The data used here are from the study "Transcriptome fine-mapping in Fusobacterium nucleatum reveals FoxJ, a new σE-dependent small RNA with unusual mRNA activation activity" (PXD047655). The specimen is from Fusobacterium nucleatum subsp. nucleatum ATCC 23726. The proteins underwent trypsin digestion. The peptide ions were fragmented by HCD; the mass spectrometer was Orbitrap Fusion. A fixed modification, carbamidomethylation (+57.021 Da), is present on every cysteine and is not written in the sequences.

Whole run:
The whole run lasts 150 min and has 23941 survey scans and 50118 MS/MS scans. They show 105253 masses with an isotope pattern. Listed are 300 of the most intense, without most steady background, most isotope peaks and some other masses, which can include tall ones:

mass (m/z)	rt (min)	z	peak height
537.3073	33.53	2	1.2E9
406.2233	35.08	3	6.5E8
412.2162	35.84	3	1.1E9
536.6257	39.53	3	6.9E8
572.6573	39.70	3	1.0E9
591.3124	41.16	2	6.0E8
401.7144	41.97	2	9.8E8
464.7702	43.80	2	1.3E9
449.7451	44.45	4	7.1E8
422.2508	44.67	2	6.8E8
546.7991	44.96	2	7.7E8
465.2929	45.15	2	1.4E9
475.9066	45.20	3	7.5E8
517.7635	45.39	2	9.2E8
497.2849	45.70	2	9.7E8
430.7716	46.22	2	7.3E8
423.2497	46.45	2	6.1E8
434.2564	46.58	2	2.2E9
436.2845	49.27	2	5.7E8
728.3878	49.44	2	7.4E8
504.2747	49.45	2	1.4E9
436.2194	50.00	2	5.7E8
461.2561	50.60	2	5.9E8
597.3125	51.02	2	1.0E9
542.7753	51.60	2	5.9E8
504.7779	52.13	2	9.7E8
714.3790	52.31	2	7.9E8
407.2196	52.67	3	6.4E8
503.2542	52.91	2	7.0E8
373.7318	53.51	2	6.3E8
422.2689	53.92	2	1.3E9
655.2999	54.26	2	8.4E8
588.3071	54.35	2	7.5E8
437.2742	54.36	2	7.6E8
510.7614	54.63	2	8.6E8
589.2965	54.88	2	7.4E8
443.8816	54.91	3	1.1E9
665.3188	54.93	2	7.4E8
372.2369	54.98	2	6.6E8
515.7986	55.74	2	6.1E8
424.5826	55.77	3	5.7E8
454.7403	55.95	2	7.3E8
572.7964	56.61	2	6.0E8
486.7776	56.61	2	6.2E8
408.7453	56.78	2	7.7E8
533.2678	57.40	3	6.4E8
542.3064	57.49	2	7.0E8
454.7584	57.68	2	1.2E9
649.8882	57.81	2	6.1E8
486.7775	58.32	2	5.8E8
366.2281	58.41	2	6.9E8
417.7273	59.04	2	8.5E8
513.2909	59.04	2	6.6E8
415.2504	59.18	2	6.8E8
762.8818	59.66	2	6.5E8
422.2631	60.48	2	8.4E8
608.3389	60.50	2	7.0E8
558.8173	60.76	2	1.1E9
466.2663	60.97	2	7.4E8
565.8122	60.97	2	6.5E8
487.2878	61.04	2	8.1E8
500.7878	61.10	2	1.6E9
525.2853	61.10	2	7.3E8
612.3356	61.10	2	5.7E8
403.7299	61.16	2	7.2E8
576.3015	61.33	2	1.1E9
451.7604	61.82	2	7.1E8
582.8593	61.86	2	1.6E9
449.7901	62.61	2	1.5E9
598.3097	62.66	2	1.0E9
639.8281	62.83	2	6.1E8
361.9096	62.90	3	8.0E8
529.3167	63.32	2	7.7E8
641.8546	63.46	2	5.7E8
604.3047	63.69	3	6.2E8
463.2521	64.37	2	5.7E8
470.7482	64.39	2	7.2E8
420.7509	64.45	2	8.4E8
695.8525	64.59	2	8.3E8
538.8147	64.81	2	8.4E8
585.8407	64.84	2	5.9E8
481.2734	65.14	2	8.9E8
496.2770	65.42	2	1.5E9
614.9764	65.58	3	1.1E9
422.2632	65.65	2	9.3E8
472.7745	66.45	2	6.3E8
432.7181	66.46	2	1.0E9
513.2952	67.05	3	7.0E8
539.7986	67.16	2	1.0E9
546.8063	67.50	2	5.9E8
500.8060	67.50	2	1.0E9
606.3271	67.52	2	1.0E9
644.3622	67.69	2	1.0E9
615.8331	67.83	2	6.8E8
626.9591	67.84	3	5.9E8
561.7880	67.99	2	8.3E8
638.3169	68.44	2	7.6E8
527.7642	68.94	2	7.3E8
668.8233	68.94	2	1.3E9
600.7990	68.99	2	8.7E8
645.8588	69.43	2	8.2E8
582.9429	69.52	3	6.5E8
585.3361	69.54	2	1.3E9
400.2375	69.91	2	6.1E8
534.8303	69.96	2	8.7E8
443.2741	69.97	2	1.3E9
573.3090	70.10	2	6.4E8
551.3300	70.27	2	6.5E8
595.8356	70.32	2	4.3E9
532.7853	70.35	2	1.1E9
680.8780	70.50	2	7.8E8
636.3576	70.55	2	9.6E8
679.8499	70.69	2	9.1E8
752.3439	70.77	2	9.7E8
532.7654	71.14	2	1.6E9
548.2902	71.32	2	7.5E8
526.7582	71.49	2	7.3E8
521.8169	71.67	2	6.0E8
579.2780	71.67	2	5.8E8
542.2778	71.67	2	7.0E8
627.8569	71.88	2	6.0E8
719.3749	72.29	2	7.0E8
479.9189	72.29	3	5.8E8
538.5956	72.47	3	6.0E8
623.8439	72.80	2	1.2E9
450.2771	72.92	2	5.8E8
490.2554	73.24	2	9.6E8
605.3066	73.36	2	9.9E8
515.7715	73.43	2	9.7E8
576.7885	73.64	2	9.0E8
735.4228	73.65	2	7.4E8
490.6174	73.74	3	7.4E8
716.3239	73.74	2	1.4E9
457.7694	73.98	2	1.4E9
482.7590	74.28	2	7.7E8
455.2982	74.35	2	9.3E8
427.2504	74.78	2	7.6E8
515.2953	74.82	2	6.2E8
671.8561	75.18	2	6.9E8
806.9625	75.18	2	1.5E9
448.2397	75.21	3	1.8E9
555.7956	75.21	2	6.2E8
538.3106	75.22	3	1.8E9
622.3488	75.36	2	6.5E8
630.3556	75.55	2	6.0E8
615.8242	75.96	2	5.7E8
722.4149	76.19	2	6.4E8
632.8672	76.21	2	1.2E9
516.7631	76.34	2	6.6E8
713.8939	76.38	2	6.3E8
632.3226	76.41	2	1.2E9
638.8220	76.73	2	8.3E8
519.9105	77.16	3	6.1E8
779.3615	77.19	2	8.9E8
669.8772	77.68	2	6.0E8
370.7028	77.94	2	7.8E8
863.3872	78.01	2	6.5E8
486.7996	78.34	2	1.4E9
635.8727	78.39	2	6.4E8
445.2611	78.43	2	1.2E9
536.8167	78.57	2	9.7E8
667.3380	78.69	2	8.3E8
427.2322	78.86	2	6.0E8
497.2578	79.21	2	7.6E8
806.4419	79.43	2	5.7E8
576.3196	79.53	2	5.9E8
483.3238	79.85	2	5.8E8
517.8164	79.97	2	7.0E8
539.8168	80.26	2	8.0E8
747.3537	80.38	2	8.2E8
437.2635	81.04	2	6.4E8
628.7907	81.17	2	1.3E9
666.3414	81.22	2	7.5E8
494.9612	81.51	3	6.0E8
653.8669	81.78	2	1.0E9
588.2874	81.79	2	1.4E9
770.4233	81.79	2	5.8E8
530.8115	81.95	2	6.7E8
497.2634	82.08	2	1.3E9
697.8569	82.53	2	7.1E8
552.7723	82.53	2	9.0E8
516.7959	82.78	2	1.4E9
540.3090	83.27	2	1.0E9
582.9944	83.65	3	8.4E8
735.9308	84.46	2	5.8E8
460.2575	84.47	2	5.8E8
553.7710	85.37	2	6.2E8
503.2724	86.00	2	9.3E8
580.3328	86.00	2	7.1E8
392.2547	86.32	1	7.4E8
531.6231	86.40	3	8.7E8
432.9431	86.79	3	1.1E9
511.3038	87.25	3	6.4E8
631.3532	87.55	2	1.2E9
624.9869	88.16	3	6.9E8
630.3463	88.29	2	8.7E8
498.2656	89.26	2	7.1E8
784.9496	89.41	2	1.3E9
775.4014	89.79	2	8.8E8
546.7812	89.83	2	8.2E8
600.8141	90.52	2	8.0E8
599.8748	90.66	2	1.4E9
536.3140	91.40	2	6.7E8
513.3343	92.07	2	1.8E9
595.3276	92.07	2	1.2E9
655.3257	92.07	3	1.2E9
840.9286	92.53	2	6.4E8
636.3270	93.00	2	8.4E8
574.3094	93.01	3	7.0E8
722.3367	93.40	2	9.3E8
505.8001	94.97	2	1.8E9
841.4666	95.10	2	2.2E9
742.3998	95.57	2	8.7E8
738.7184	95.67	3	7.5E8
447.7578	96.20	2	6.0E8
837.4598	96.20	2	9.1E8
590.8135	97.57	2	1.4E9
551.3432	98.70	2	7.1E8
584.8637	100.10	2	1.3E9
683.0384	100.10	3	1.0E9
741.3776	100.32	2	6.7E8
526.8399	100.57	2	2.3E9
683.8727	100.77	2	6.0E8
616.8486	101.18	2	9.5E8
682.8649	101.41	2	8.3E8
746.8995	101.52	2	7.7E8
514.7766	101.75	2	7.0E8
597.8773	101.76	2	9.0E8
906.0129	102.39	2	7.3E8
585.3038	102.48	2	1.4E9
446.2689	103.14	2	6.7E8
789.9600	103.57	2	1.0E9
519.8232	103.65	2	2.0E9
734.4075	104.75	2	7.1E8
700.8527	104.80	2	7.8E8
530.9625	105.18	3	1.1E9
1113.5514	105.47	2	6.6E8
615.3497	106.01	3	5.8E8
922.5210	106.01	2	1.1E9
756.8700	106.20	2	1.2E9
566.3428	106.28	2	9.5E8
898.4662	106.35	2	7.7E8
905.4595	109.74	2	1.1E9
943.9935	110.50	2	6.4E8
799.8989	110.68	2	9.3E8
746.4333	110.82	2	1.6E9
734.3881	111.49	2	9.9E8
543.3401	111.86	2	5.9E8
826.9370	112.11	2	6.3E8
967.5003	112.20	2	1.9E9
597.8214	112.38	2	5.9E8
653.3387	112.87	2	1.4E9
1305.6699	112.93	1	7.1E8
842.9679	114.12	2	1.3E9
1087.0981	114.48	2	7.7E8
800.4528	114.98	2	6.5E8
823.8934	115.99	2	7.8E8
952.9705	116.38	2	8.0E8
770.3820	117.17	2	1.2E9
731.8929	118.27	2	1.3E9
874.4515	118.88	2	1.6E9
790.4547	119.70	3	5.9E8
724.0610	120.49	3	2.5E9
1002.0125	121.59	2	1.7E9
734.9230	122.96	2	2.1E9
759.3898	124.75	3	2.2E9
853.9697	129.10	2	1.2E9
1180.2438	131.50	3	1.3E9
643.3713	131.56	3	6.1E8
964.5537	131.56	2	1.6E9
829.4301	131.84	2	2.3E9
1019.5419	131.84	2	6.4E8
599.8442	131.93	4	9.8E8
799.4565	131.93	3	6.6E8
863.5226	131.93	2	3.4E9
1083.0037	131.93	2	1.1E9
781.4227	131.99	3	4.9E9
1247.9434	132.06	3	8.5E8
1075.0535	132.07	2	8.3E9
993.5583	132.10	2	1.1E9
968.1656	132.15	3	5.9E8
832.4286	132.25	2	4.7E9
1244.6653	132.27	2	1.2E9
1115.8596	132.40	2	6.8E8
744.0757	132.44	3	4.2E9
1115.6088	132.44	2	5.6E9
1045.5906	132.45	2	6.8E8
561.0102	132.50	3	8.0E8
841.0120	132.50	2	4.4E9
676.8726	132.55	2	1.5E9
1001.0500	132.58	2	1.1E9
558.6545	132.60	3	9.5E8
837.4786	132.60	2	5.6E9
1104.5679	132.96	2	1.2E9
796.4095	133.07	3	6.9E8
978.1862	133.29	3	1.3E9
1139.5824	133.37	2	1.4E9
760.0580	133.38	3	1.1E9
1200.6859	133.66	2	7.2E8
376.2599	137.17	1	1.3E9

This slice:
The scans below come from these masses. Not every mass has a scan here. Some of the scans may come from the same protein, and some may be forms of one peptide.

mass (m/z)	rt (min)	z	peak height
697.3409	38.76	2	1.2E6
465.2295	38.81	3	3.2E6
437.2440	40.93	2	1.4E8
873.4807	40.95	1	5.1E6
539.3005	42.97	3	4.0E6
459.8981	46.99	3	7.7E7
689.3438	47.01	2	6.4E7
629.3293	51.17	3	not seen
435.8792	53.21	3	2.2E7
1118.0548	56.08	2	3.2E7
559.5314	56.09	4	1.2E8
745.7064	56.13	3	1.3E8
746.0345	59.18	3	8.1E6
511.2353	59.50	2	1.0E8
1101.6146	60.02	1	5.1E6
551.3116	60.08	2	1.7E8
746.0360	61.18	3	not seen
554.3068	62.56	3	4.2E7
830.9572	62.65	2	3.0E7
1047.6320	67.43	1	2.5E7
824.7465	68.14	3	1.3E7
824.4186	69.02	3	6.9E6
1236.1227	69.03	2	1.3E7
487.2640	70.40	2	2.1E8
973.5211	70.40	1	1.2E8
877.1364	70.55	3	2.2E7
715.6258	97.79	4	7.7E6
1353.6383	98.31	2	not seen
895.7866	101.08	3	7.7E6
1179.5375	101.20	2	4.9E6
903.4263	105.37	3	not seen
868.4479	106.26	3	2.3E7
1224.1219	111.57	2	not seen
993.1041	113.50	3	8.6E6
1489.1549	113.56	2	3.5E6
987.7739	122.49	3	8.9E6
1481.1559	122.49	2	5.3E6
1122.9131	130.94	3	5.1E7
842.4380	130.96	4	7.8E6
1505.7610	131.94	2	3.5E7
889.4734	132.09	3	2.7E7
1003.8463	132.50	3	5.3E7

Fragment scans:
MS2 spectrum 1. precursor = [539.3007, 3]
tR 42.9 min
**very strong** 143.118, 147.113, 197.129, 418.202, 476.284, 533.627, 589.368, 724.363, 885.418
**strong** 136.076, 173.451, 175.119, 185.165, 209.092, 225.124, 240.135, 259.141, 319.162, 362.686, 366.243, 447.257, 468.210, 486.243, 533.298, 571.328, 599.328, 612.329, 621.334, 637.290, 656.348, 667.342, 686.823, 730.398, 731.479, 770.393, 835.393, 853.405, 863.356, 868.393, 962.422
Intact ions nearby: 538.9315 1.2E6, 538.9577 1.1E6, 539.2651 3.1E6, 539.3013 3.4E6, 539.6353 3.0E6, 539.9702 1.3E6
Likeliest peptide: RSQNLGNDK[Methyl]ITVTR (probable)
Peak labels: 175.119 y1 | 259.141 y2-17 | 366.243 y6^2 | 476.284 y4 | 486.243 b4 | 533.298 precursor-18^3 | 533.627 precursor-17^3 | 571.328 a5 | 589.368 y5 | 599.328 b5 | 612.329 b11-18^2 | 621.334 b11^2 | 656.348 b6 | 730.398 y13^2 | 731.479 y6 | 770.393 b7 | 868.393 b8-17 | 885.418 b8

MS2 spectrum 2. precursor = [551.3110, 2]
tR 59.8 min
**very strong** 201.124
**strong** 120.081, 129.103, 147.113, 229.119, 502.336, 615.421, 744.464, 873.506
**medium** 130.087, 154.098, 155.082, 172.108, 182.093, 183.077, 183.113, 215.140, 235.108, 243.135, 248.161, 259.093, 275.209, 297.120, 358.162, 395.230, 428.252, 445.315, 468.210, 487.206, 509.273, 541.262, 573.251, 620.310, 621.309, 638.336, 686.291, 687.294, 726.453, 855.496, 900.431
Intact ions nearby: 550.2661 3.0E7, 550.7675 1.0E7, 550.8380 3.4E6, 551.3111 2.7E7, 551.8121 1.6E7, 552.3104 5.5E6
Likeliest peptide: DLEEIGGLKK (confident)
Peak labels: 129.103 y1-18 | 130.087 y1-17 | 147.113 y1 | 201.124 a2 | 215.140 LE-28 internal | 229.119 b2 | 243.135 LE internal | 259.093 EE internal | 275.209 y2 | 358.162 b3 | 428.252 y8-18^2 | 445.315 y4 | 487.206 b4 | 502.336 y5 | 615.421 y6 | 726.453 y7-18 | 744.464 y7 | 855.496 y8-18 | 873.506 y8

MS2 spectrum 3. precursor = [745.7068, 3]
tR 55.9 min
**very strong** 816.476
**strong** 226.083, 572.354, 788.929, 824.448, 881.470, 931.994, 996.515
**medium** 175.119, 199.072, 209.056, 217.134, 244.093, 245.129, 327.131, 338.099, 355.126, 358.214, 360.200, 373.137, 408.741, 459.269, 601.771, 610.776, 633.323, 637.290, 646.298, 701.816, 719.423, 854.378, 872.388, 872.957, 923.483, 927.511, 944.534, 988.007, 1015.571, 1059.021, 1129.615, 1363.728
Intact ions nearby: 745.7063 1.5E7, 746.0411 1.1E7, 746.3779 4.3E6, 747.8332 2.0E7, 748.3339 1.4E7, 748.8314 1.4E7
Likeliest peptide: ENETNAGRPHNAQPFLVGGAR (confident)
Peak labels: 175.119 y1 | 217.134 PF-28 internal | 226.083 b2-18 | 244.093 b2 | 245.129 PF internal | 355.126 b3-18 | 358.214 PFL internal | 360.200 y4 | 373.137 b3 | 408.741 y8^2 | 459.269 y5 | 572.354 y6 | 601.771 b11-18^2 | 610.776 b11^2 | 637.290 b12-18^2 | 646.298 b12^2 | 701.816 b13-17^2 | 719.423 y7 | 788.929 y15^2 | 816.476 y8 | 824.448 y16^2 | 854.378 b8-18 | 872.388 b8 | 872.957 y17-17^2 | 881.470 y17^2 | 923.483 y18-17^2 | 927.511 y9-17 | 931.994 y18^2 | 944.534 y9 | 988.007 y19-17^2 | 996.515 y19^2 | 1015.571 y10 | 1129.615 y11 | 1363.728 y13

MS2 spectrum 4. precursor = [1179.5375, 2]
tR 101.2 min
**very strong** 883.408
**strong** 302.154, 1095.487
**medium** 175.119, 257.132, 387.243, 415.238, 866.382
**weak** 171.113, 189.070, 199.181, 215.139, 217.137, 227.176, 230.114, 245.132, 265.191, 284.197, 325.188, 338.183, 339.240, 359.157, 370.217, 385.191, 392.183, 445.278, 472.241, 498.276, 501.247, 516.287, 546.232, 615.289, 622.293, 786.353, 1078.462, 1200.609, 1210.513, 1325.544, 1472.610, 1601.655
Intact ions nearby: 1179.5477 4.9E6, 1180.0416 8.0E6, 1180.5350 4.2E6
Likeliest peptide: IGMILTQEFDDPDPGNNYYR (probable); else IGMITLQEFDDPDPGNNYYR (unlikely)
These differ by one swap of neighbours.
Peak labels for the leading candidate: 171.113 b2 | 175.119 y1 | 189.070 GM internal | 199.181 IL-28 internal | 215.139 LT internal | 217.137 MI-28 internal | 227.176 IL internal | 230.114 TQ internal | 245.132 MI internal | 302.154 b3 | 338.183 y2 | 359.157 TQE internal | 387.243 a4 | 415.238 b4 | 472.241 LTQE internal | 501.247 y3 | 546.232 PGNNY internal | 615.289 y4 | 786.353 y6 | 866.382 y7-17 | 883.408 y7 | 1078.462 y9-17 | 1095.487 y9 | 1210.513 y10 | 1325.544 y11 | 1472.610 y12 | 1601.655 y13

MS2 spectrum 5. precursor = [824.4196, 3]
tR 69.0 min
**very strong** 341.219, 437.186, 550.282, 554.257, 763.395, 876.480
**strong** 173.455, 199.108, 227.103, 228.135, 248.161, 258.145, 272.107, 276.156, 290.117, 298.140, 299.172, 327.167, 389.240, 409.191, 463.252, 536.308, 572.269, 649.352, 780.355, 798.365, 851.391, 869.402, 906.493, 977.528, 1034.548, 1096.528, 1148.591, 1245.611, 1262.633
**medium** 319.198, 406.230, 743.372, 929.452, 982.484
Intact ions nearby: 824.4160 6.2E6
Likeliest peptide: GAVPTGASGTPEAINNGTINVSGSATK (confident)
Peak labels: 199.108 PT internal | 227.103 PE internal | 228.135 b3 | 248.161 y2 | 298.140 PEA internal | 299.172 AIN internal | 319.198 y3 | 327.167 PTGA internal | 406.230 y4 | 463.252 y5 | 550.282 y6 | 649.352 y7 | 763.395 y8 | 876.480 y9 | 977.528 y10 | 1034.548 y11 | 1096.528 b13 | 1148.591 y12 | 1245.611 y13-17 | 1262.633 y13

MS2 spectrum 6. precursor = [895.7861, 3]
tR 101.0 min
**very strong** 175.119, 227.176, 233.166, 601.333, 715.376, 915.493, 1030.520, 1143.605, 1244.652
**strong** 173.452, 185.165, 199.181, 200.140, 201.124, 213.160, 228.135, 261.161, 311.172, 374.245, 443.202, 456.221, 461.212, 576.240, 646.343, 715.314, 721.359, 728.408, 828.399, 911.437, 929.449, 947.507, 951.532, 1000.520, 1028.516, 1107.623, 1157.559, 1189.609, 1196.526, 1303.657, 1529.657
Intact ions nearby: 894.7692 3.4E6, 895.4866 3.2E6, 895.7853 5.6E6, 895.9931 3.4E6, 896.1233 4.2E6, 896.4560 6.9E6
Likeliest peptide: NRGN[Deamidated]GGGTLTVEGNLTIDSINPLTDR (probable); else N[Deamidated]RGNGGGTLTVEGNLTIDSINPLTDR (unlikely)
The doubt is over which residue is modified.
Peak labels for the leading candidate: 175.119 y1 | 200.140 NL-28 internal | 201.124 TV internal | 228.135 NL internal | 443.202 b4 | 456.221 b10-18^2 | 601.333 y5 | 715.314 b8 | 715.376 y6 | 721.359 b15^2 | 828.399 b9 | 911.437 b10-18 | 915.493 y8 | 929.449 b10 | 1000.520 a11 | 1028.516 b11 | 1030.520 y9 | 1143.605 y10 | 1157.559 b12 | 1189.609 b24-18^2 | 1244.652 y11

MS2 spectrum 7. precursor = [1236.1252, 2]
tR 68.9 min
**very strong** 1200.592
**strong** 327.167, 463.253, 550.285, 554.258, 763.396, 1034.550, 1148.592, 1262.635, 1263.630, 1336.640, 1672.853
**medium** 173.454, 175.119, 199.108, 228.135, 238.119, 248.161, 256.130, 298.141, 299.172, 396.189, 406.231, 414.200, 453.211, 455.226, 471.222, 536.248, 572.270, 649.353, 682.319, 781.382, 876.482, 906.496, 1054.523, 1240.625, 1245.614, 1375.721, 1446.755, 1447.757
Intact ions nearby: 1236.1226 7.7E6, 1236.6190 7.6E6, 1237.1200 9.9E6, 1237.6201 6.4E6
Same neutral mass as scan 5, at another charge and at about the same time. Shared peaks include scan 5's y5, y6, y7, y8, y9, y11, y12 and y13.
Likeliest peptide: GAVPTGASGTPEAINNGTINVSGSATK (confident)
Peak labels: 199.108 PT internal | 228.135 b3 | 238.119 PTG-18 internal | 248.161 y2 | 256.130 PTG internal | 298.141 PEA internal | 299.172 AIN internal | 327.167 PTGA internal | 406.231 y4 | 414.200 PTGAS internal | 463.253 y5 | 471.222 PTGASG internal | 550.285 y6 | 649.353 y7 | 763.396 y8 | 781.382 b10-18 | 876.482 y9 | 1034.550 y11 | 1148.592 y12 | 1245.614 y13-17 | 1262.635 y13 | 1263.630 y13 iso1 | 1375.721 y14 | 1446.755 y15 | 1447.757 y15 iso1 | 1672.853 y17

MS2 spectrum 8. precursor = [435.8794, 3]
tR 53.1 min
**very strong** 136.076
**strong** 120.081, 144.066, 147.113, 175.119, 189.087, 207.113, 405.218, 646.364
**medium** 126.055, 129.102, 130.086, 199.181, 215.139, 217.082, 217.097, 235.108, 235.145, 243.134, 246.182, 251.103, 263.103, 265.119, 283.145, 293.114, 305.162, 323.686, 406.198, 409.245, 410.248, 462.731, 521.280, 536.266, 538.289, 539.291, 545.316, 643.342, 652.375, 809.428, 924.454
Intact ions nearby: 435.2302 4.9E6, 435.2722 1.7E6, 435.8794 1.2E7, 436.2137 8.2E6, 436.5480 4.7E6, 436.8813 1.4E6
Likeliest peptide: AYFDYTNK[Methyl]NR (probable)
Peak labels: 120.081 imm. F | 136.076 imm. Y | 175.119 y1 | 207.113 a2 | 217.097 b2-18 | 235.108 b2 | 263.103 FD internal | 265.119 YT internal | 323.686 y5^2 | 405.218 y6^2 | 462.731 y7^2 | 536.266 y8^2 | 545.316 y4 | 646.364 y5 | 809.428 y6 | 924.454 y7

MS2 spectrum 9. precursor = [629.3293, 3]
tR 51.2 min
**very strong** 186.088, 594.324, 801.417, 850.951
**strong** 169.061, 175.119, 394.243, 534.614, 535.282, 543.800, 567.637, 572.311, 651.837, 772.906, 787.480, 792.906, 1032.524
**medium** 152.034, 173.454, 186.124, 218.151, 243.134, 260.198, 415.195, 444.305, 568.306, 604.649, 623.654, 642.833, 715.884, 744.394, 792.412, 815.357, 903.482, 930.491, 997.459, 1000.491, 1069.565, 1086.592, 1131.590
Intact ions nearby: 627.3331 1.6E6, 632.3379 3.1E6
Likeliest peptide: GQVGGGKDTPSDTLELRR (confident)
Peak labels: 169.061 b2-17 | 175.119 y1 | 186.088 b2 | 186.124 GK internal | 243.134 LE internal | 394.243 y6^2 | 444.305 y3 | 534.614 y15^3 | 535.282 y9-17^2 | 543.800 y9^2 | 567.637 y16^3 | 594.324 y10^2 | 623.654 precursor-17^3 | 642.833 y11-18^2 | 651.837 y11^2 | 715.884 y12^2 | 744.394 y13^2 | 772.906 y14^2 | 787.480 y6 | 792.412 y15-18^2 | 792.906 y15-17^2 | 801.417 y15^2 | 850.951 y16^2 | 1069.565 y9-17 | 1086.592 y9

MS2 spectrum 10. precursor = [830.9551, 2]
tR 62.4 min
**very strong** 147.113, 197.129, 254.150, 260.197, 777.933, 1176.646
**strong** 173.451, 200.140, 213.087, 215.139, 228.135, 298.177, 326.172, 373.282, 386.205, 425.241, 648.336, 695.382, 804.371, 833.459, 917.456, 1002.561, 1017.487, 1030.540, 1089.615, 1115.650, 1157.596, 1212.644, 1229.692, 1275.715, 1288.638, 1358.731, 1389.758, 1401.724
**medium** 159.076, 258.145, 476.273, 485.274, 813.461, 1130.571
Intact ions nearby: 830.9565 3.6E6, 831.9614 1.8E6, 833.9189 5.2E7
Likeliest peptide: GTINVSGGK[Methyl]GNTGMILK (probable)
Peak labels: 147.113 y1 | 159.076 b2 | 197.129 TI-18 internal | 200.140 GK[Methyl] internal | 215.139 TI internal | 228.135 IN internal | 254.150 b3-18 | 260.197 y2 | 373.282 y3 | 386.205 b4 | 485.274 b5 | 695.382 y14^2 | 833.459 y8 | 1089.615 y11 | 1157.596 b13 | 1176.646 y12 | 1275.715 y13 | 1288.638 b14 | 1389.758 y14 | 1401.724 b15

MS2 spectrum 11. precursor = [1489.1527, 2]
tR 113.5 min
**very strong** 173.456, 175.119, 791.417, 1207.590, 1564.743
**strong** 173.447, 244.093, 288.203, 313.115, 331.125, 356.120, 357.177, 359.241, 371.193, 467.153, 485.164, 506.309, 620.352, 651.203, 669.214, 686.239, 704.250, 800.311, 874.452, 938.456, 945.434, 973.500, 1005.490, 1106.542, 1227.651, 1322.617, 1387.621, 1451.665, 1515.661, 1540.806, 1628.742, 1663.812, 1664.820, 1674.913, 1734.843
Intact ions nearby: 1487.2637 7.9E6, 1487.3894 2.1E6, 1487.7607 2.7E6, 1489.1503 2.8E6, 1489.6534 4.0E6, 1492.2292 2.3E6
Likeliest peptide: GGDGSENSLSSGMAVLEDTTMM[Oxidation]GNNFAIR (probable)
Peak labels: 175.119 y1 | 288.203 y2 | 313.115 SEN-18 internal | 331.125 SEN internal | 356.120 b5-18 | 359.241 y3 | 485.164 b6-18 | 506.309 y4 | 620.352 y5 | 686.239 b8-18 | 704.250 b8 | 791.417 y7 | 800.311 b9-17 | 874.452 y8-64 | 938.456 y8 | 1005.490 y9-64 | 1106.542 y10-64 | 1207.590 y11-64 | 1322.617 y12-64 | 1451.665 y13-64 | 1515.661 y13 | 1564.743 y14-64 | 1628.742 y14 | 1663.812 y15-64 | 1664.820 y15-64 iso1 | 1734.843 y16-64

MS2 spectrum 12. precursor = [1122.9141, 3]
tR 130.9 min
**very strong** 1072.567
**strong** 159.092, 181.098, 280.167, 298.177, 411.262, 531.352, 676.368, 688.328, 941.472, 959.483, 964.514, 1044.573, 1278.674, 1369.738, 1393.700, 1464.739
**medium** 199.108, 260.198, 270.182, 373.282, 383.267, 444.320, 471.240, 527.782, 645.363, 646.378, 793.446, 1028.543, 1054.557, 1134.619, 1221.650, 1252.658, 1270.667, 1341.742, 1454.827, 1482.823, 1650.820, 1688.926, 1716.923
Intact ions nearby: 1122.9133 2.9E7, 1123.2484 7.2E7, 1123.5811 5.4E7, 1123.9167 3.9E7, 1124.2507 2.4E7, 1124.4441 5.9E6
Likeliest peptide: TVRDTDLGTIPTVIYAWAN[Deamidated]GSGIGNFDSALLK (confident)
Peak labels: 159.092 imm. W | 181.098 PT-18 internal | 199.108 PT internal | 260.198 y2 | 280.167 PTV-18 internal | 298.177 PTV internal | 373.282 y3 | 411.262 IPTV internal | 444.320 y4 | 471.240 b9-18^2 | 527.782 b10-18^2 | 531.352 y5 | 645.363 PTVIYA internal | 646.378 y6 | 676.368 b13-18^2 | 688.328 b6 | 793.446 y7 | 941.472 b9-18 | 959.483 b9 | 964.514 y9 | 1044.573 a10 | 1054.557 b10-18 | 1072.567 b10 | 1134.619 y11 | 1221.650 y12 | 1252.658 b12-18 | 1270.667 b12 | 1278.674 y13 | 1341.742 a13 | 1369.738 b13 | 1393.700 y14 | 1454.827 a14 | 1464.739 y15 | 1482.823 b14 | 1650.820 y16 | 1688.926 a16 | 1716.923 b16

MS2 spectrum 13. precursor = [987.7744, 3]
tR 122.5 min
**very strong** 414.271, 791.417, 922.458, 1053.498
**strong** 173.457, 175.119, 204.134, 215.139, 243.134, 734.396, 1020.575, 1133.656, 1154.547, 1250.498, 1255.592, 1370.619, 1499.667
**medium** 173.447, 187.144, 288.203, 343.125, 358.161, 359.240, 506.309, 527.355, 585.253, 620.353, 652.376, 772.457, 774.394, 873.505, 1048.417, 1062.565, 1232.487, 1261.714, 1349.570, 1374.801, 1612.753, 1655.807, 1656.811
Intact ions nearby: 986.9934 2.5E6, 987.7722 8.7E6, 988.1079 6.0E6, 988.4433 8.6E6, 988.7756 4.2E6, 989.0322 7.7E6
Compared with scan 11, the neutral mass is about 15.99 Da lighter. Shared peaks include that scan's y1, y2, y3, y4, y5 and y7. Moved by the same mass: scan 11's y8 to 922.458, y13 to 1499.667, y14 to 1612.753.
Likeliest peptide: GGDGSENSLSSGMAVLEDTTMMGNNFAIR (confident)
Peak labels: 175.119 y1 | 215.139 LE-28 internal | 243.134 LE internal | 288.203 y2 | 358.161 LED internal | 359.240 y3 | 506.309 y4 | 620.353 y5 | 734.396 y6 | 774.394 y7-17 | 791.417 y7 | 922.458 y8 | 1048.417 b12 | 1053.498 y9 | 1154.547 y10 | 1232.487 b14-18 | 1250.498 b14 | 1255.592 y11 | 1349.570 b15 | 1370.619 y12 | 1499.667 y13 | 1612.753 y14

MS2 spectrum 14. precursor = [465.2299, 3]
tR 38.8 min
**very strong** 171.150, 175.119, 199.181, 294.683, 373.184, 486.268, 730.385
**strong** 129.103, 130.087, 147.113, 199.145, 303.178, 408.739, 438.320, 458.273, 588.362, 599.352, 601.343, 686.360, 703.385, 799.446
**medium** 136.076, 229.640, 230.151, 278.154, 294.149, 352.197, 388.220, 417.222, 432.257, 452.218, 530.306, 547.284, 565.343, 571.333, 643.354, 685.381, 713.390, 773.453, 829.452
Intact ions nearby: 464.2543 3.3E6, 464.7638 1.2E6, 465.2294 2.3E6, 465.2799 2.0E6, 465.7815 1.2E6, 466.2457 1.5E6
Likeliest peptide: TRDILNNDGTM[Oxidation]K (confident)
Peak labels: 129.103 y1-18 | 130.087 y1-17 | 147.113 y1 | 230.151 y2-64 | 294.149 y2 | 373.184 b3 | 388.220 y4-64 | 452.218 y4 | 458.273 a4 | 486.268 b4 | 599.352 b5 | 713.390 b6
Probable co-eluting peptide: VVEAINQR, 2+, precursor 464.76. Ions: 175.119 y1 | 199.145 b2 | 303.178 y2 | 417.222 y3 | 530.306 y4 | 601.343 y5 | 730.385 y6 | 829.452 y7

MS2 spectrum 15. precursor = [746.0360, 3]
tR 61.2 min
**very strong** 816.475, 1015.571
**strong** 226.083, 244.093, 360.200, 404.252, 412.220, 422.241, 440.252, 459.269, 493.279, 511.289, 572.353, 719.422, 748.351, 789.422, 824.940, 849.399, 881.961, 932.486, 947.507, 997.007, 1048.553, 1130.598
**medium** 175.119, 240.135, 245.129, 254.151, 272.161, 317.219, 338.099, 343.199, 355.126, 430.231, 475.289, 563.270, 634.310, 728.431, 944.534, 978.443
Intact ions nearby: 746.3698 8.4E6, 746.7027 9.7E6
Relative to scan 3, the neutral mass is about 0.99 Da heavier. Shared peaks include scan 3's y1, y4, y5, y6, y7, y8, y9 and y10. Moved by the same mass, divided by the ion's charge: scan 3's y11 to 1130.598, y15^2 to 789.422, y16^2 to 824.940, y17^2 to 881.961, y18^2 to 932.486.
Likeliest peptide: ENETNAGRPHN[Deamidated]AQPFLVGGAR (confident)
Peak labels: 175.119 y1 | 226.083 b2-18 | 244.093 b2 | 245.129 PF internal | 355.126 b3-18 | 360.200 y4 | 459.269 y5 | 572.353 y6 | 719.422 y7 | 789.422 y15^2 | 816.475 y8 | 824.940 y16^2 | 881.961 y17^2 | 932.486 y18^2 | 944.534 y9 | 997.007 y19^2 | 1015.571 y10 | 1130.598 y11

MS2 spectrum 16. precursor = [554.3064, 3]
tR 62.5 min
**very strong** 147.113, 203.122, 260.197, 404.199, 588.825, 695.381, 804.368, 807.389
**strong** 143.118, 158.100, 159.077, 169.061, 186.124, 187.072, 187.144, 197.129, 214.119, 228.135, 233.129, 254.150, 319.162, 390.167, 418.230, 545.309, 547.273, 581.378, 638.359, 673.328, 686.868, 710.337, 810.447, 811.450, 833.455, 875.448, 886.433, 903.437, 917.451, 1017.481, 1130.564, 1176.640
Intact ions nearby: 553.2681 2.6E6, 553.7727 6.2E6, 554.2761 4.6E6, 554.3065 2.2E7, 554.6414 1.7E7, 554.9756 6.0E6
The same neutral mass as scan 10, at another charge and at about the same time. The peaks in common include that scan's b2, y1, y2, y8, y12 and y14^2.
Likeliest peptide: GTINVSGGK[Methyl]GNTGMILK (probable)
Peak labels: 147.113 y1 | 159.077 b2 | 187.144 y3^2 | 254.150 b3-18 | 260.197 y2 | 545.309 y11^2 | 588.825 y12^2 | 638.359 y13^2 | 686.868 y14-17^2 | 695.381 y14^2 | 810.447 b9-18 | 833.455 y8 | 1176.640 y12

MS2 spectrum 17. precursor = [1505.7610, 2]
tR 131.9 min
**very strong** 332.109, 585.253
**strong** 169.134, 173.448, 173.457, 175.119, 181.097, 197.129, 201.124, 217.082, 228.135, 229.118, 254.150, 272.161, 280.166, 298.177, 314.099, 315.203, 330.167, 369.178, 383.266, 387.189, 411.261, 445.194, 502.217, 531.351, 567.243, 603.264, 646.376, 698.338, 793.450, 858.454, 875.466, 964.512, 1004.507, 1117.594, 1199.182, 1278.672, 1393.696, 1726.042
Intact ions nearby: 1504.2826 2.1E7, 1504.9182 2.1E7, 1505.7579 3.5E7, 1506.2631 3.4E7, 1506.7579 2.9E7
Relative to scan 12, this peptide measures about 356.21 Da lighter. Recurring here: that scan's y5, y6, y7, y9, y13 and y14. Moved by the same mass: scan 12's b6 to 332.109 (b3 here), b9 to 603.264 (b6 here).
Likeliest peptide: DTDLGTIPTVIYAWAN[Deamidated]GSGIGNFDSALLK (probable)
Peak labels: 201.124 TV internal | 217.082 b2 | 228.135 GIG internal | 229.118 DL internal | 254.150 LGT-18 internal | 272.161 LGT internal | 280.166 PTV-18 internal | 298.177 PTV internal | 314.099 b3-18 | 330.167 TDL internal | 332.109 b3 | 387.189 TDLG internal | 411.261 IPTV internal | 445.194 b4 | 502.217 b5 | 531.351 y5 | 585.253 b6-18 | 603.264 b6 | 646.376 y6 | 698.338 b7-18 | 793.450 y7 | 964.512 y9 | 1117.594 y11-17 | 1278.672 y13 | 1393.696 y14

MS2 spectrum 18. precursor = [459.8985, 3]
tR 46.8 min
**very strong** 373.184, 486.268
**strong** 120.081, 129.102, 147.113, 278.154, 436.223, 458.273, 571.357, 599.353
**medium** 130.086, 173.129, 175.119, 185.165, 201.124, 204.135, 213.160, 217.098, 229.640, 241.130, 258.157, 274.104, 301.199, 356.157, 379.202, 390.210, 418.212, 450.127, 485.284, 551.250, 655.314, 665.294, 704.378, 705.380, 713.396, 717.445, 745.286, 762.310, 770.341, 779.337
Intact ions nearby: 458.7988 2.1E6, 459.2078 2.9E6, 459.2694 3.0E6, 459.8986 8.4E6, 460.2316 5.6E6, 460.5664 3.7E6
Relative to scan 14, the neutral mass is about 15.99 Da lighter. The peaks in common include that scan's b3, b4, b5, b6 and y1. Shifted by that mass: that scan's y2 to 278.154, y4 to 436.223.
Likeliest peptide: TRDILNNDGTMK (confident)
Peak labels: 129.102 y1-18 | 130.086 y1-17 | 147.113 y1 | 241.130 b2-17 | 258.157 b2 | 274.104 DGT internal | 278.154 y2 | 356.157 b3-17 | 373.184 b3 | 379.202 y3 | 418.212 y4-18 | 436.223 y4 | 458.273 a4 | 486.268 b4 | 551.250 y5 | 571.357 a5 | 599.353 b5 | 665.294 y6 | 713.396 b6 | 762.310 y7-17 | 779.337 y7

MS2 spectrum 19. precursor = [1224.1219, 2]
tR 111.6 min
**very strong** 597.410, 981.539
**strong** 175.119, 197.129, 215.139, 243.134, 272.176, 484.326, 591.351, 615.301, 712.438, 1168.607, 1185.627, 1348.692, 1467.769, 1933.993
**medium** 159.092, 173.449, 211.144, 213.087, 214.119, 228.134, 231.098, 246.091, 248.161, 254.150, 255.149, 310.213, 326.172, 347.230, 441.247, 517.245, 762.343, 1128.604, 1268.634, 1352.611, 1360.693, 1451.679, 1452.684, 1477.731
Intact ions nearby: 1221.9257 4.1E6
Likeliest peptide: ATVNMIGPLVVGYEIQNDNAGSGK (possible)
Peak labels: 254.150 b3-18 | 517.245 b5 | 762.343 y8 | 1352.611 y13 | 1451.679 y14 | 1452.684 y14 iso1

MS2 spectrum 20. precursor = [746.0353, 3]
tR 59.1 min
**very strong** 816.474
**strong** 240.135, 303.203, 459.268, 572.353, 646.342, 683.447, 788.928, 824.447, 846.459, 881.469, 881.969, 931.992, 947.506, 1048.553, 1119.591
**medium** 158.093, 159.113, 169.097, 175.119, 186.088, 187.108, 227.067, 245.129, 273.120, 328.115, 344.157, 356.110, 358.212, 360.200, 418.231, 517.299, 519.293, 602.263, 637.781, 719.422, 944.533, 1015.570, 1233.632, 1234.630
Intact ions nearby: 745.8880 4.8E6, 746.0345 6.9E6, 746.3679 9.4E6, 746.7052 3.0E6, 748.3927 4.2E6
Same precursor as scan 15, but 2 min earlier. A modification may sit on another residue here, which would move the fragments between the two sites. Shared peaks include that scan's y1, y4, y5, y6, y7, y8, y9 and y10.
Likeliest peptide: EN[Deamidated]ETNAGRPHNAQPFLVGGAR (probable)
Peak labels: 158.093 y1-17 | 175.119 y1 | 186.088 NA internal | 227.067 b2-18 | 245.129 PF internal | 344.157 TNAG internal | 356.110 b3-18 | 358.212 PFL internal | 360.200 y4 | 459.268 y5 | 572.353 y6 | 602.263 b11-18^2 | 637.781 b12-18^2 | 719.422 y7 | 788.928 y15^2 | 816.474 y8 | 824.447 y16^2 | 881.469 y17^2 | 881.969 y17^2 iso1 | 931.992 y18^2 | 944.533 y9 | 1015.570 y10

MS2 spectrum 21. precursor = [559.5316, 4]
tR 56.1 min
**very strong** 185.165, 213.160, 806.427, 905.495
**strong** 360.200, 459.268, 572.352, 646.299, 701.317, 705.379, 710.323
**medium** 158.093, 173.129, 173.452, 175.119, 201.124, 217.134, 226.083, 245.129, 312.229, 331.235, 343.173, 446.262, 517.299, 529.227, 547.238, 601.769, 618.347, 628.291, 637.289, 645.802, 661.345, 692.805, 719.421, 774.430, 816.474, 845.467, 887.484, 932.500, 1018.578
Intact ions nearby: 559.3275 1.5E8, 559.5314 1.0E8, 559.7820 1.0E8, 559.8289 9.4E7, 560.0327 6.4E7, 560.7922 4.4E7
Same neutral mass as scan 3, at another charge and at about the same time. Shared peaks include scan 3's b12^2, y1, y4, y5, y6, y7 and y8.
Likeliest peptide: ENETNAGRPHNAQPFLVGGAR (probable)
Peak labels: 158.093 y1-17 | 175.119 y1 | 226.083 b2-18 | 343.173 y4-17 | 360.200 y4 | 459.268 y5 | 572.352 y6 | 601.769 b11-18^2 | 637.289 b12-18^2 | 646.299 b12^2 | 701.317 b13-18^2 | 710.323 b13^2 | 719.421 y7 | 816.474 y8
Probable co-eluting peptide: VIVTSTADAIK, 2+, precursor 559.33. Ions: 213.160 b2 | 312.229 b3 | 331.235 y3 | 446.262 y4 | 517.299 y5 | 618.347 y6 | 705.379 y7 | 806.427 y8 | 905.495 y9 | 1018.578 y10

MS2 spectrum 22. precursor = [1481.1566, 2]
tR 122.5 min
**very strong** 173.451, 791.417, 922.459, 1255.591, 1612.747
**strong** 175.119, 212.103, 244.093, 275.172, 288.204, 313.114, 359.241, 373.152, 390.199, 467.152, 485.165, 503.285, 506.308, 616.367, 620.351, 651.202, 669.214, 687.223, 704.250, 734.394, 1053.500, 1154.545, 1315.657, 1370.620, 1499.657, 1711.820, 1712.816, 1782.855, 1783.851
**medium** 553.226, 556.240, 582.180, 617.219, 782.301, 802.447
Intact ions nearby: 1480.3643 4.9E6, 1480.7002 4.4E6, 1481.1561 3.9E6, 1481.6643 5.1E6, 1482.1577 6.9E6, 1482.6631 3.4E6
The same neutral mass as scan 13, at another charge and at about the same time. Recurring here: that scan's y7, y8, y9, y10, y11, y12, y13 and y14.
Likeliest peptide: GGDGSENSLSSGMAVLEDTTMMGNNFAIR (confident)
Peak labels: 175.119 y1 | 244.093 EN internal | 288.204 y2 | 359.241 y3 | 485.165 b6-18 | 506.308 y4 | 617.219 b7 | 620.351 y5 | 687.223 b8-17 | 704.250 b8 | 734.394 y6 | 791.417 y7 | 922.459 y8 | 1053.500 y9 | 1154.545 y10 | 1255.591 y11 | 1370.620 y12 | 1499.657 y13 | 1612.747 y14 | 1711.820 y15 | 1712.816 y15 iso1 | 1782.855 y16 | 1783.851 y16 iso1

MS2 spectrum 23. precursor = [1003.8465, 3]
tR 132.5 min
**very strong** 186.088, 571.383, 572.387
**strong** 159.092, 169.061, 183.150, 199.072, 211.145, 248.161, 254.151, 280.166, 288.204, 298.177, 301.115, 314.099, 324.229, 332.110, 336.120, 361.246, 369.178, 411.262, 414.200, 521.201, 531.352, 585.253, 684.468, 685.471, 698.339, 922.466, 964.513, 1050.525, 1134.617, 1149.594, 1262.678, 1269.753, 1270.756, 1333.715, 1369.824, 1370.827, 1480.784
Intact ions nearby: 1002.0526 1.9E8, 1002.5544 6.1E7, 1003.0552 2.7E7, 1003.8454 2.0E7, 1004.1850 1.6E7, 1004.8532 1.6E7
Against scan 17, this peptide measures about 0.99 Da lighter. The peaks in common include scan 17's b3, y5 and y9.
Likeliest peptide: DTDLGTIPTVIYAWANGSGIGNFDSALLK (possible)
Peak labels: 159.092 imm. W | 199.072 b2-18 | 280.166 PTV-18 internal | 298.177 PTV internal | 314.099 b3-18 | 332.110 b3 | 411.262 IPTV internal | 531.352 y5 | 585.253 b6-18 | 698.339 b7-18 | 964.513 y9 | 1134.617 y11

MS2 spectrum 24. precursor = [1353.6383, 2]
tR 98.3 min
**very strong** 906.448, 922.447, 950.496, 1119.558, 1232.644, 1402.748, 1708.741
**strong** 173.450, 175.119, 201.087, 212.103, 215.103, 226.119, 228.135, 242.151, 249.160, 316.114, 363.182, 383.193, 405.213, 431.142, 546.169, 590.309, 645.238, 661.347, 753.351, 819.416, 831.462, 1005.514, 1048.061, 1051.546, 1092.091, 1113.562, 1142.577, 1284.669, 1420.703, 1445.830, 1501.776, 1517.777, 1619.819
Likeliest peptide: VDAEDDITNDTN[Deamidated]GIINVSGTANIGMR (probable); else VDAEDDITNDTNGIINVSGTANIGMR selected as M+1 (unlikely)
The 1 Da shift has two readings: isotope or deamidation.
Peak labels for the leading candidate: 175.119 y1 | 201.087 AE internal | 215.103 b2 | 228.135 IN internal | 316.114 DAE internal | 363.182 y3 | 431.142 DAED internal | 590.309 y5 | 645.238 b6 | 661.347 y6 | 819.416 y8 | 906.448 y9 | 1005.514 y10 | 1119.558 y11 | 1232.644 y12 | 1402.748 y14 | 1517.777 y15

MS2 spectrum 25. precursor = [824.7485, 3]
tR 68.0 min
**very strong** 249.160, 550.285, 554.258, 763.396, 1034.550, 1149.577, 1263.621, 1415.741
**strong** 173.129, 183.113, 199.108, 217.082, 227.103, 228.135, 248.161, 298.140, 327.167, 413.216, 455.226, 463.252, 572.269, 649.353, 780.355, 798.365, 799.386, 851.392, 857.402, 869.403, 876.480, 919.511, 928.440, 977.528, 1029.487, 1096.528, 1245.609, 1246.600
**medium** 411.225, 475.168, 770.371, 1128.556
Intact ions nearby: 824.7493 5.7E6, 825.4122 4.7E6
Against scan 5, the neutral mass is about 0.99 Da heavier. Recurring here: scan 5's y2, y5, y6, y7, y8, y9, y10 and y11. Moved by the same mass: that scan's y12 to 1149.577, y13 to 1263.621.
Likeliest peptide: GAVPTGASGTPEAINN[Deamidated]GTINVSGSATK (confident)
Peak labels: 199.108 PT internal | 227.103 PE internal | 228.135 b3 | 248.161 y2 | 298.140 PEA internal | 327.167 PTGA internal | 411.225 PEAI internal | 463.252 y5 | 550.285 y6 | 649.353 y7 | 763.396 y8 | 876.480 y9 | 977.528 y10 | 1034.550 y11 | 1096.528 b13 | 1149.577 y12 | 1245.609 y13-18 | 1246.600 y13-17 | 1263.621 y13

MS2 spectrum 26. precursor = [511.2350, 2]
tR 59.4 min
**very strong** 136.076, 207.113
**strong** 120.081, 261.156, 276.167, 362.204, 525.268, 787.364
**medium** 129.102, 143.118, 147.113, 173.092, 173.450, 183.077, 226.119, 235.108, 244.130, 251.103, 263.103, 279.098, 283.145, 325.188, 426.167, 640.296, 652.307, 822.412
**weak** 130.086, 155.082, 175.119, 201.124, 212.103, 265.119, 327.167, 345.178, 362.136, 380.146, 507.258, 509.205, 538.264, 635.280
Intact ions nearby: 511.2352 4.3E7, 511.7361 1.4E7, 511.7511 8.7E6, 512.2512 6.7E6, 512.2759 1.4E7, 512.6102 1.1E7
Relative to scan 8, the neutral mass is about 284.16 Da lighter. Shared peaks include that scan's b2. Moved by the same mass: scan 8's y4 to 261.156 (y2 here), y5 to 362.204 (y3 here), y6 to 525.268 (y4 here), y7 to 640.296 (y5 here).
Likeliest peptide: AYFDYTNK (confident)
Peak labels: 120.081 imm. F | 129.102 y1-18 | 130.086 y1-17 | 136.076 imm. Y | 147.113 y1 | 207.113 a2 | 235.108 b2 | 244.130 y2-17 | 251.103 DY-28 internal | 261.156 y2 | 263.103 FD internal | 265.119 YT internal | 279.098 DY internal | 345.178 y3-17 | 362.136 DYT-18 internal | 362.204 y3 | 380.146 DYT internal | 426.167 YFD internal | 507.258 y4-18 | 525.268 y4 | 640.296 y5 | 787.364 y6

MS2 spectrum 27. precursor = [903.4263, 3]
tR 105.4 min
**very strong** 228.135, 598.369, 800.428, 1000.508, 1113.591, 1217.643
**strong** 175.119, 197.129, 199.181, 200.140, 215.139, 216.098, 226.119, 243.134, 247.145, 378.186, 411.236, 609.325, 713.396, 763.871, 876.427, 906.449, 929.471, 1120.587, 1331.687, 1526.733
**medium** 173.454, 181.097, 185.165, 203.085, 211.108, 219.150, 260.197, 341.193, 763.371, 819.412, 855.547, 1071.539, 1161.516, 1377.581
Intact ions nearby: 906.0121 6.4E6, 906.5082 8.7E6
Likeliest peptide: VDAEDDITNDTN[Deamidated]GIINVSGTANIGMR selected as M+2 (possible); else VDAEDDITN[Deamidated]DTNGIINVSGTANIGMR selected as M+2 (unlikely); else VDAEDDITNDTNGIIN[Deamidated]VSGTANIGMR selected as M+2 (unlikely)
Peak labels for the leading candidate: 175.119 y1 | 819.412 y8 | 906.449 y9

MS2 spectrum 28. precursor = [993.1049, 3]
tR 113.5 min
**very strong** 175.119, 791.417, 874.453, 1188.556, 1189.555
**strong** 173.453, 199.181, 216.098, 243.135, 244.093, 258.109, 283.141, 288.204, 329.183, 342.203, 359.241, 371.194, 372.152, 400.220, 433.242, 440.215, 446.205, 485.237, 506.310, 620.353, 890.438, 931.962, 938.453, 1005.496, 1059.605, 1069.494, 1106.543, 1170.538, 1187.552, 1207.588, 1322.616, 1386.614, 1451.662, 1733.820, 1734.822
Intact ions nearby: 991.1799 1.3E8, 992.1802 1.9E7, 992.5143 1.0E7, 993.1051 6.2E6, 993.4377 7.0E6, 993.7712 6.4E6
Same neutral mass as scan 11, in a different charge state and at about the same time. Shared peaks include scan 11's y1, y2, y3, y4, y5, y7 and y8.
Likeliest peptide: GGDGSENSLSSGMAVLEDTTMM[Oxidation]GNNFAIR (probable)
Peak labels: 175.119 y1 | 288.204 y2 | 342.203 VLE internal | 359.241 y3 | 506.310 y4 | 620.353 y5 | 791.417 y7 | 874.453 y8-64 | 938.453 y8 | 1005.496 y9-64 | 1069.494 y9 | 1106.543 y10-64 | 1170.538 y10 | 1207.588 y11-64 | 1322.616 y12-64 | 1386.614 y12 | 1451.662 y13-64

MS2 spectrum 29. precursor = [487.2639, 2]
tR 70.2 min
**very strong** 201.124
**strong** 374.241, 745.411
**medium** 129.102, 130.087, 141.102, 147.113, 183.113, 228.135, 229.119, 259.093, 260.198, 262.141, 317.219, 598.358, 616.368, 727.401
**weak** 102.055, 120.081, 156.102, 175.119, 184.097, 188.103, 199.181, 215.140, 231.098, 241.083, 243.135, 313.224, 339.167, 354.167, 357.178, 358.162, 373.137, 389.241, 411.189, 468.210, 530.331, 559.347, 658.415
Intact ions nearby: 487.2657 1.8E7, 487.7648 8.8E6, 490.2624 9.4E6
Relative to scan 2, this peptide measures about 128.09 Da lighter. The peaks in common include that scan's b2, b3 and y1. Shifted by that mass: that scan's y4 to 317.219 (y3 here), y5 to 374.241 (y4 here), y7 to 616.368 (y6 here), y8 to 745.411 (y7 here).
Likeliest peptide: DLEEIGGLK (probable)
Peak labels: 102.055 imm. E | 129.102 y1-18 | 130.087 y1-17 | 147.113 y1 | 201.124 a2 | 215.140 LE-28 internal | 228.135 IGG internal | 229.119 b2 | 231.098 EE-28 internal | 241.083 EE-18 internal | 243.135 LE internal | 259.093 EE internal | 260.198 y2 | 317.219 y3 | 357.178 EIGG internal | 358.162 b3 | 374.241 y4 | 598.358 y6-18 | 616.368 y6 | 727.401 y7-18 | 745.411 y7

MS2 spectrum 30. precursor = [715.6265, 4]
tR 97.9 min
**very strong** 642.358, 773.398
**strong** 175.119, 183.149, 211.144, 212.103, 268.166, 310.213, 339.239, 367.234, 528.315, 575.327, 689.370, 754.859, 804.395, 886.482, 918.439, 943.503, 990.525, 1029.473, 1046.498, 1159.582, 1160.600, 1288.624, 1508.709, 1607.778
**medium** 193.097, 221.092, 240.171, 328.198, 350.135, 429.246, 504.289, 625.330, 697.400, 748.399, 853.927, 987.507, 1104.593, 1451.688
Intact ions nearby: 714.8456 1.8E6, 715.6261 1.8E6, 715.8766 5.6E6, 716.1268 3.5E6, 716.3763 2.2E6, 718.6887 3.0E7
Likeliest peptide: NK[Methyl]ATVNMIGPLVVGYEIQNDNAGSGKR (probable)
Peak labels: 175.119 y1 | 183.149 PL-28 internal | 193.097 GY-28 internal | 211.144 PL internal | 221.092 GY internal | 268.166 IGP internal | 310.213 PLV internal | 328.198 b3 | 350.135 GYE internal | 367.234 GPLV internal | 429.246 b4 | 504.289 y5 | 528.315 b5 | 575.327 y6 | 625.330 b6-17 | 642.358 b6 | 689.370 y7 | 754.859 y14^2 | 773.398 b7 | 804.395 y8 | 853.927 y16^2 | 886.482 b8 | 918.439 y9 | 943.503 b9 | 987.507 y19^2 | 1029.473 y10-17 | 1046.498 y10 | 1159.582 y11 | 1288.624 y12 | 1451.688 y13 | 1508.709 y14 | 1607.778 y15

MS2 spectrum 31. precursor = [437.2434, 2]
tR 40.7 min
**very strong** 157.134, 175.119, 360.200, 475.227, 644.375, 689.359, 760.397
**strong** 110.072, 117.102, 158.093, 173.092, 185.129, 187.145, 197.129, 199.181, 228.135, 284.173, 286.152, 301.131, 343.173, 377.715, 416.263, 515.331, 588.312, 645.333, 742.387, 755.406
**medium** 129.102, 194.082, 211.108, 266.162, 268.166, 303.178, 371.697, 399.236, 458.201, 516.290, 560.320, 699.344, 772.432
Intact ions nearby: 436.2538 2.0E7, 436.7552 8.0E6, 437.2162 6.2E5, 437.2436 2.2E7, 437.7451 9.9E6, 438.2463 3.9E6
Likeliest peptide: IATLDNAR (confident)
Peak labels: 157.134 a2 | 158.093 y1-17 | 173.092 AT internal | 175.119 y1 | 185.129 b2 | 268.166 b3-18 | 343.173 y3-17 | 360.200 y3 | 371.697 y7-18^2 | 458.201 y4-17 | 475.227 y4 | 588.312 y5 | 689.359 y6 | 742.387 y7-18 | 760.397 y7

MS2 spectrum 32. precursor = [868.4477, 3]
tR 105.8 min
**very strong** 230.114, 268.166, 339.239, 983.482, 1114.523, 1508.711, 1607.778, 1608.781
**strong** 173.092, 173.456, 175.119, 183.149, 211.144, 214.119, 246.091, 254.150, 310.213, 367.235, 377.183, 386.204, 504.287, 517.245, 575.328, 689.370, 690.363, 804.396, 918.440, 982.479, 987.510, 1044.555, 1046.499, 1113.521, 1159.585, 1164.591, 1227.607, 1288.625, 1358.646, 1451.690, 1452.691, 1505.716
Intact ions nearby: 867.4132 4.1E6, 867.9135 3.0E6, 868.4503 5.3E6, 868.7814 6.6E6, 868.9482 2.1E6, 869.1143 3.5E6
Relative to scan 30, this peptide measures about 256.16 Da lighter. Shared peaks include scan 30's y9, y10, y11, y12, y13, y14, y15 and y19^2. Shifted by that mass: scan 30's b4 to 173.092 (b2 here), b6 to 386.204 (b4 here), b7 to 517.245 (b5 here).
Likeliest peptide: ATVNMIGPLVVGYEIQNDNAGSGKR (confident)
Peak labels: 173.092 b2 | 175.119 y1 | 183.149 PL-28 internal | 211.144 PL internal | 214.119 VN internal | 246.091 NM internal | 254.150 b3-18 | 268.166 IGP internal | 310.213 PLV internal | 367.235 GPLV internal | 386.204 b4 | 504.287 y5 | 517.245 b5 | 575.328 y6 | 689.370 y7 | 804.396 y8 | 918.440 y9 | 987.510 y19^2 | 1046.499 y10 | 1159.585 y11 | 1288.625 y12 | 1451.690 y13 | 1452.691 y13 iso1 | 1508.711 y14 | 1607.778 y15 | 1608.781 y15 iso1

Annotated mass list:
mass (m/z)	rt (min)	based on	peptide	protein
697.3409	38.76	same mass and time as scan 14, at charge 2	TRDILNNDGTM[Oxidation]K	Autotransporter beta-domain protein (D5RDJ8)
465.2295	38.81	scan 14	TRDILNNDGTM[Oxidation]K	Autotransporter beta-domain protein (D5RDJ8)
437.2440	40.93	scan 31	IATLDNAR	Autotransporter beta-domain protein (D5RDJ8)
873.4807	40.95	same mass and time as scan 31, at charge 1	IATLDNAR	Autotransporter beta-domain protein (D5RDJ8)
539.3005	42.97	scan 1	RSQNLGNDK[Methyl]ITVTR	Autotransporter beta-domain protein (D5RDJ8)
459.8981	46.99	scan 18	TRDILNNDGTMK	Autotransporter beta-domain protein (D5RDJ8)
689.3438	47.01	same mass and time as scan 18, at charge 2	TRDILNNDGTMK	Autotransporter beta-domain protein (D5RDJ8)
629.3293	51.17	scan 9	GQVGGGKDTPSDTLELRR	Autotransporter beta-domain protein (D5RDJ8)
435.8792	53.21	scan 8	AYFDYTNK[Methyl]NR	Autotransporter beta-domain protein (D5RDJ8)
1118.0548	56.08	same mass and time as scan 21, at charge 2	ENETNAGRPHNAQPFLVGGAR	Autotransporter beta-domain protein (D5RDJ8)
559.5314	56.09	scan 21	ENETNAGRPHNAQPFLVGGAR	Autotransporter beta-domain protein (D5RDJ8)
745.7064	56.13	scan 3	ENETNAGRPHNAQPFLVGGAR	Autotransporter beta-domain protein (D5RDJ8)
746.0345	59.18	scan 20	EN[Deamidated]ETNAGRPHNAQPFLVGGAR	Autotransporter beta-domain protein (D5RDJ8)
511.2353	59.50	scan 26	AYFDYTNK	Autotransporter beta-domain protein (D5RDJ8)
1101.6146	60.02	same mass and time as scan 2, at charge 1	DLEEIGGLKK	Autotransporter beta-domain protein (D5RDJ8)
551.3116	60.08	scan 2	DLEEIGGLKK	Autotransporter beta-domain protein (D5RDJ8)
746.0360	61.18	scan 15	ENETNAGRPHN[Deamidated]AQPFLVGGAR	Autotransporter beta-domain protein (D5RDJ8)
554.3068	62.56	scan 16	GTINVSGGK[Methyl]GNTGMILK	Autotransporter beta-domain protein (D5RDJ8)
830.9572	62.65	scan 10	GTINVSGGK[Methyl]GNTGMILK	Autotransporter beta-domain protein (D5RDJ8)
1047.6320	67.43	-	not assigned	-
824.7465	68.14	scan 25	GAVPTGASGTPEAINN[Deamidated]GTINVSGSATK	Autotransporter beta-domain protein (D5RDJ8)
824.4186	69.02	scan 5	GAVPTGASGTPEAINNGTINVSGSATK	Autotransporter beta-domain protein (D5RDJ8)
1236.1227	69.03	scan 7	GAVPTGASGTPEAINNGTINVSGSATK	Autotransporter beta-domain protein (D5RDJ8)
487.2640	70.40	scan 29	DLEEIGGLK	Autotransporter beta-domain protein (D5RDJ8)
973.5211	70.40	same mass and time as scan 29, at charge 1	DLEEIGGLK	Autotransporter beta-domain protein (D5RDJ8)
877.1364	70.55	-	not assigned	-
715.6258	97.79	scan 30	NK[Methyl]ATVNMIGPLVVGYEIQNDNAGSGKR	Autotransporter beta-domain protein (D5RDJ8)
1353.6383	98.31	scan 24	VDAEDDITNDTN[Deamidated]GIINVSGTANIGMR	Autotransporter beta-domain protein (D5RDJ8)
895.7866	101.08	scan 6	NRGN[Deamidated]GGGTLTVEGNLTIDSINPLTDR (site uncertain)	Autotransporter beta-domain protein (D5RDJ8)
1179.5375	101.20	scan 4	IGMILTQEFDDPDPGNNYYR	Autotransporter beta-domain protein (D5RDJ8)
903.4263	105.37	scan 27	VDAEDDITNDTN[Deamidated]GIINVSGTANIGMR selected as M+2 (only a guess)	Autotransporter beta-domain protein (D5RDJ8), if the peptide is right
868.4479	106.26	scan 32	ATVNMIGPLVVGYEIQNDNAGSGKR	Autotransporter beta-domain protein (D5RDJ8)
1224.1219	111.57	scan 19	ATVNMIGPLVVGYEIQNDNAGSGK (uncertain)	Autotransporter beta-domain protein (D5RDJ8), if the peptide is right
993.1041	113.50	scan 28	GGDGSENSLSSGMAVLEDTTMM[Oxidation]GNNFAIR	Autotransporter beta-domain protein (D5RDJ8)
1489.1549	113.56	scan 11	GGDGSENSLSSGMAVLEDTTMM[Oxidation]GNNFAIR	Autotransporter beta-domain protein (D5RDJ8)
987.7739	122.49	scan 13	GGDGSENSLSSGMAVLEDTTMMGNNFAIR	Autotransporter beta-domain protein (D5RDJ8)
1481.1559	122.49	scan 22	GGDGSENSLSSGMAVLEDTTMMGNNFAIR	Autotransporter beta-domain protein (D5RDJ8)
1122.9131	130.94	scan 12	TVRDTDLGTIPTVIYAWAN[Deamidated]GSGIGNFDSALLK	Autotransporter beta-domain protein (D5RDJ8)
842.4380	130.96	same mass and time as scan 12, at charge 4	TVRDTDLGTIPTVIYAWAN[Deamidated]GSGIGNFDSALLK	Autotransporter beta-domain protein (D5RDJ8)
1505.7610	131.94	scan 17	DTDLGTIPTVIYAWAN[Deamidated]GSGIGNFDSALLK	Autotransporter beta-domain protein (D5RDJ8)
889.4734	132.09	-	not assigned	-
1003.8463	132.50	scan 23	DTDLGTIPTVIYAWANGSGIGNFDSALLK (uncertain)	Autotransporter beta-domain protein (D5RDJ8), if the peptide is right

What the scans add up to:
- Scans 1, 2, 3, 4, 5, 6, 7, 8, 9, 10, 11, 12, 13, 14, 15, 16, 17, 18, 20, 21, 22, 24, 25, 26, 28, 29, 30, 31 and 32: 19 peptides of Autotransporter beta-domain protein (HMPREF0397_1283, D5RDJ8). These scans cover residues 297-362, 365-393, 400-426, 441-493, 503-522, 604-632, 642-684 and 688-714 of its 2368 residues. Scans 19, 23 and 27 may belong here too.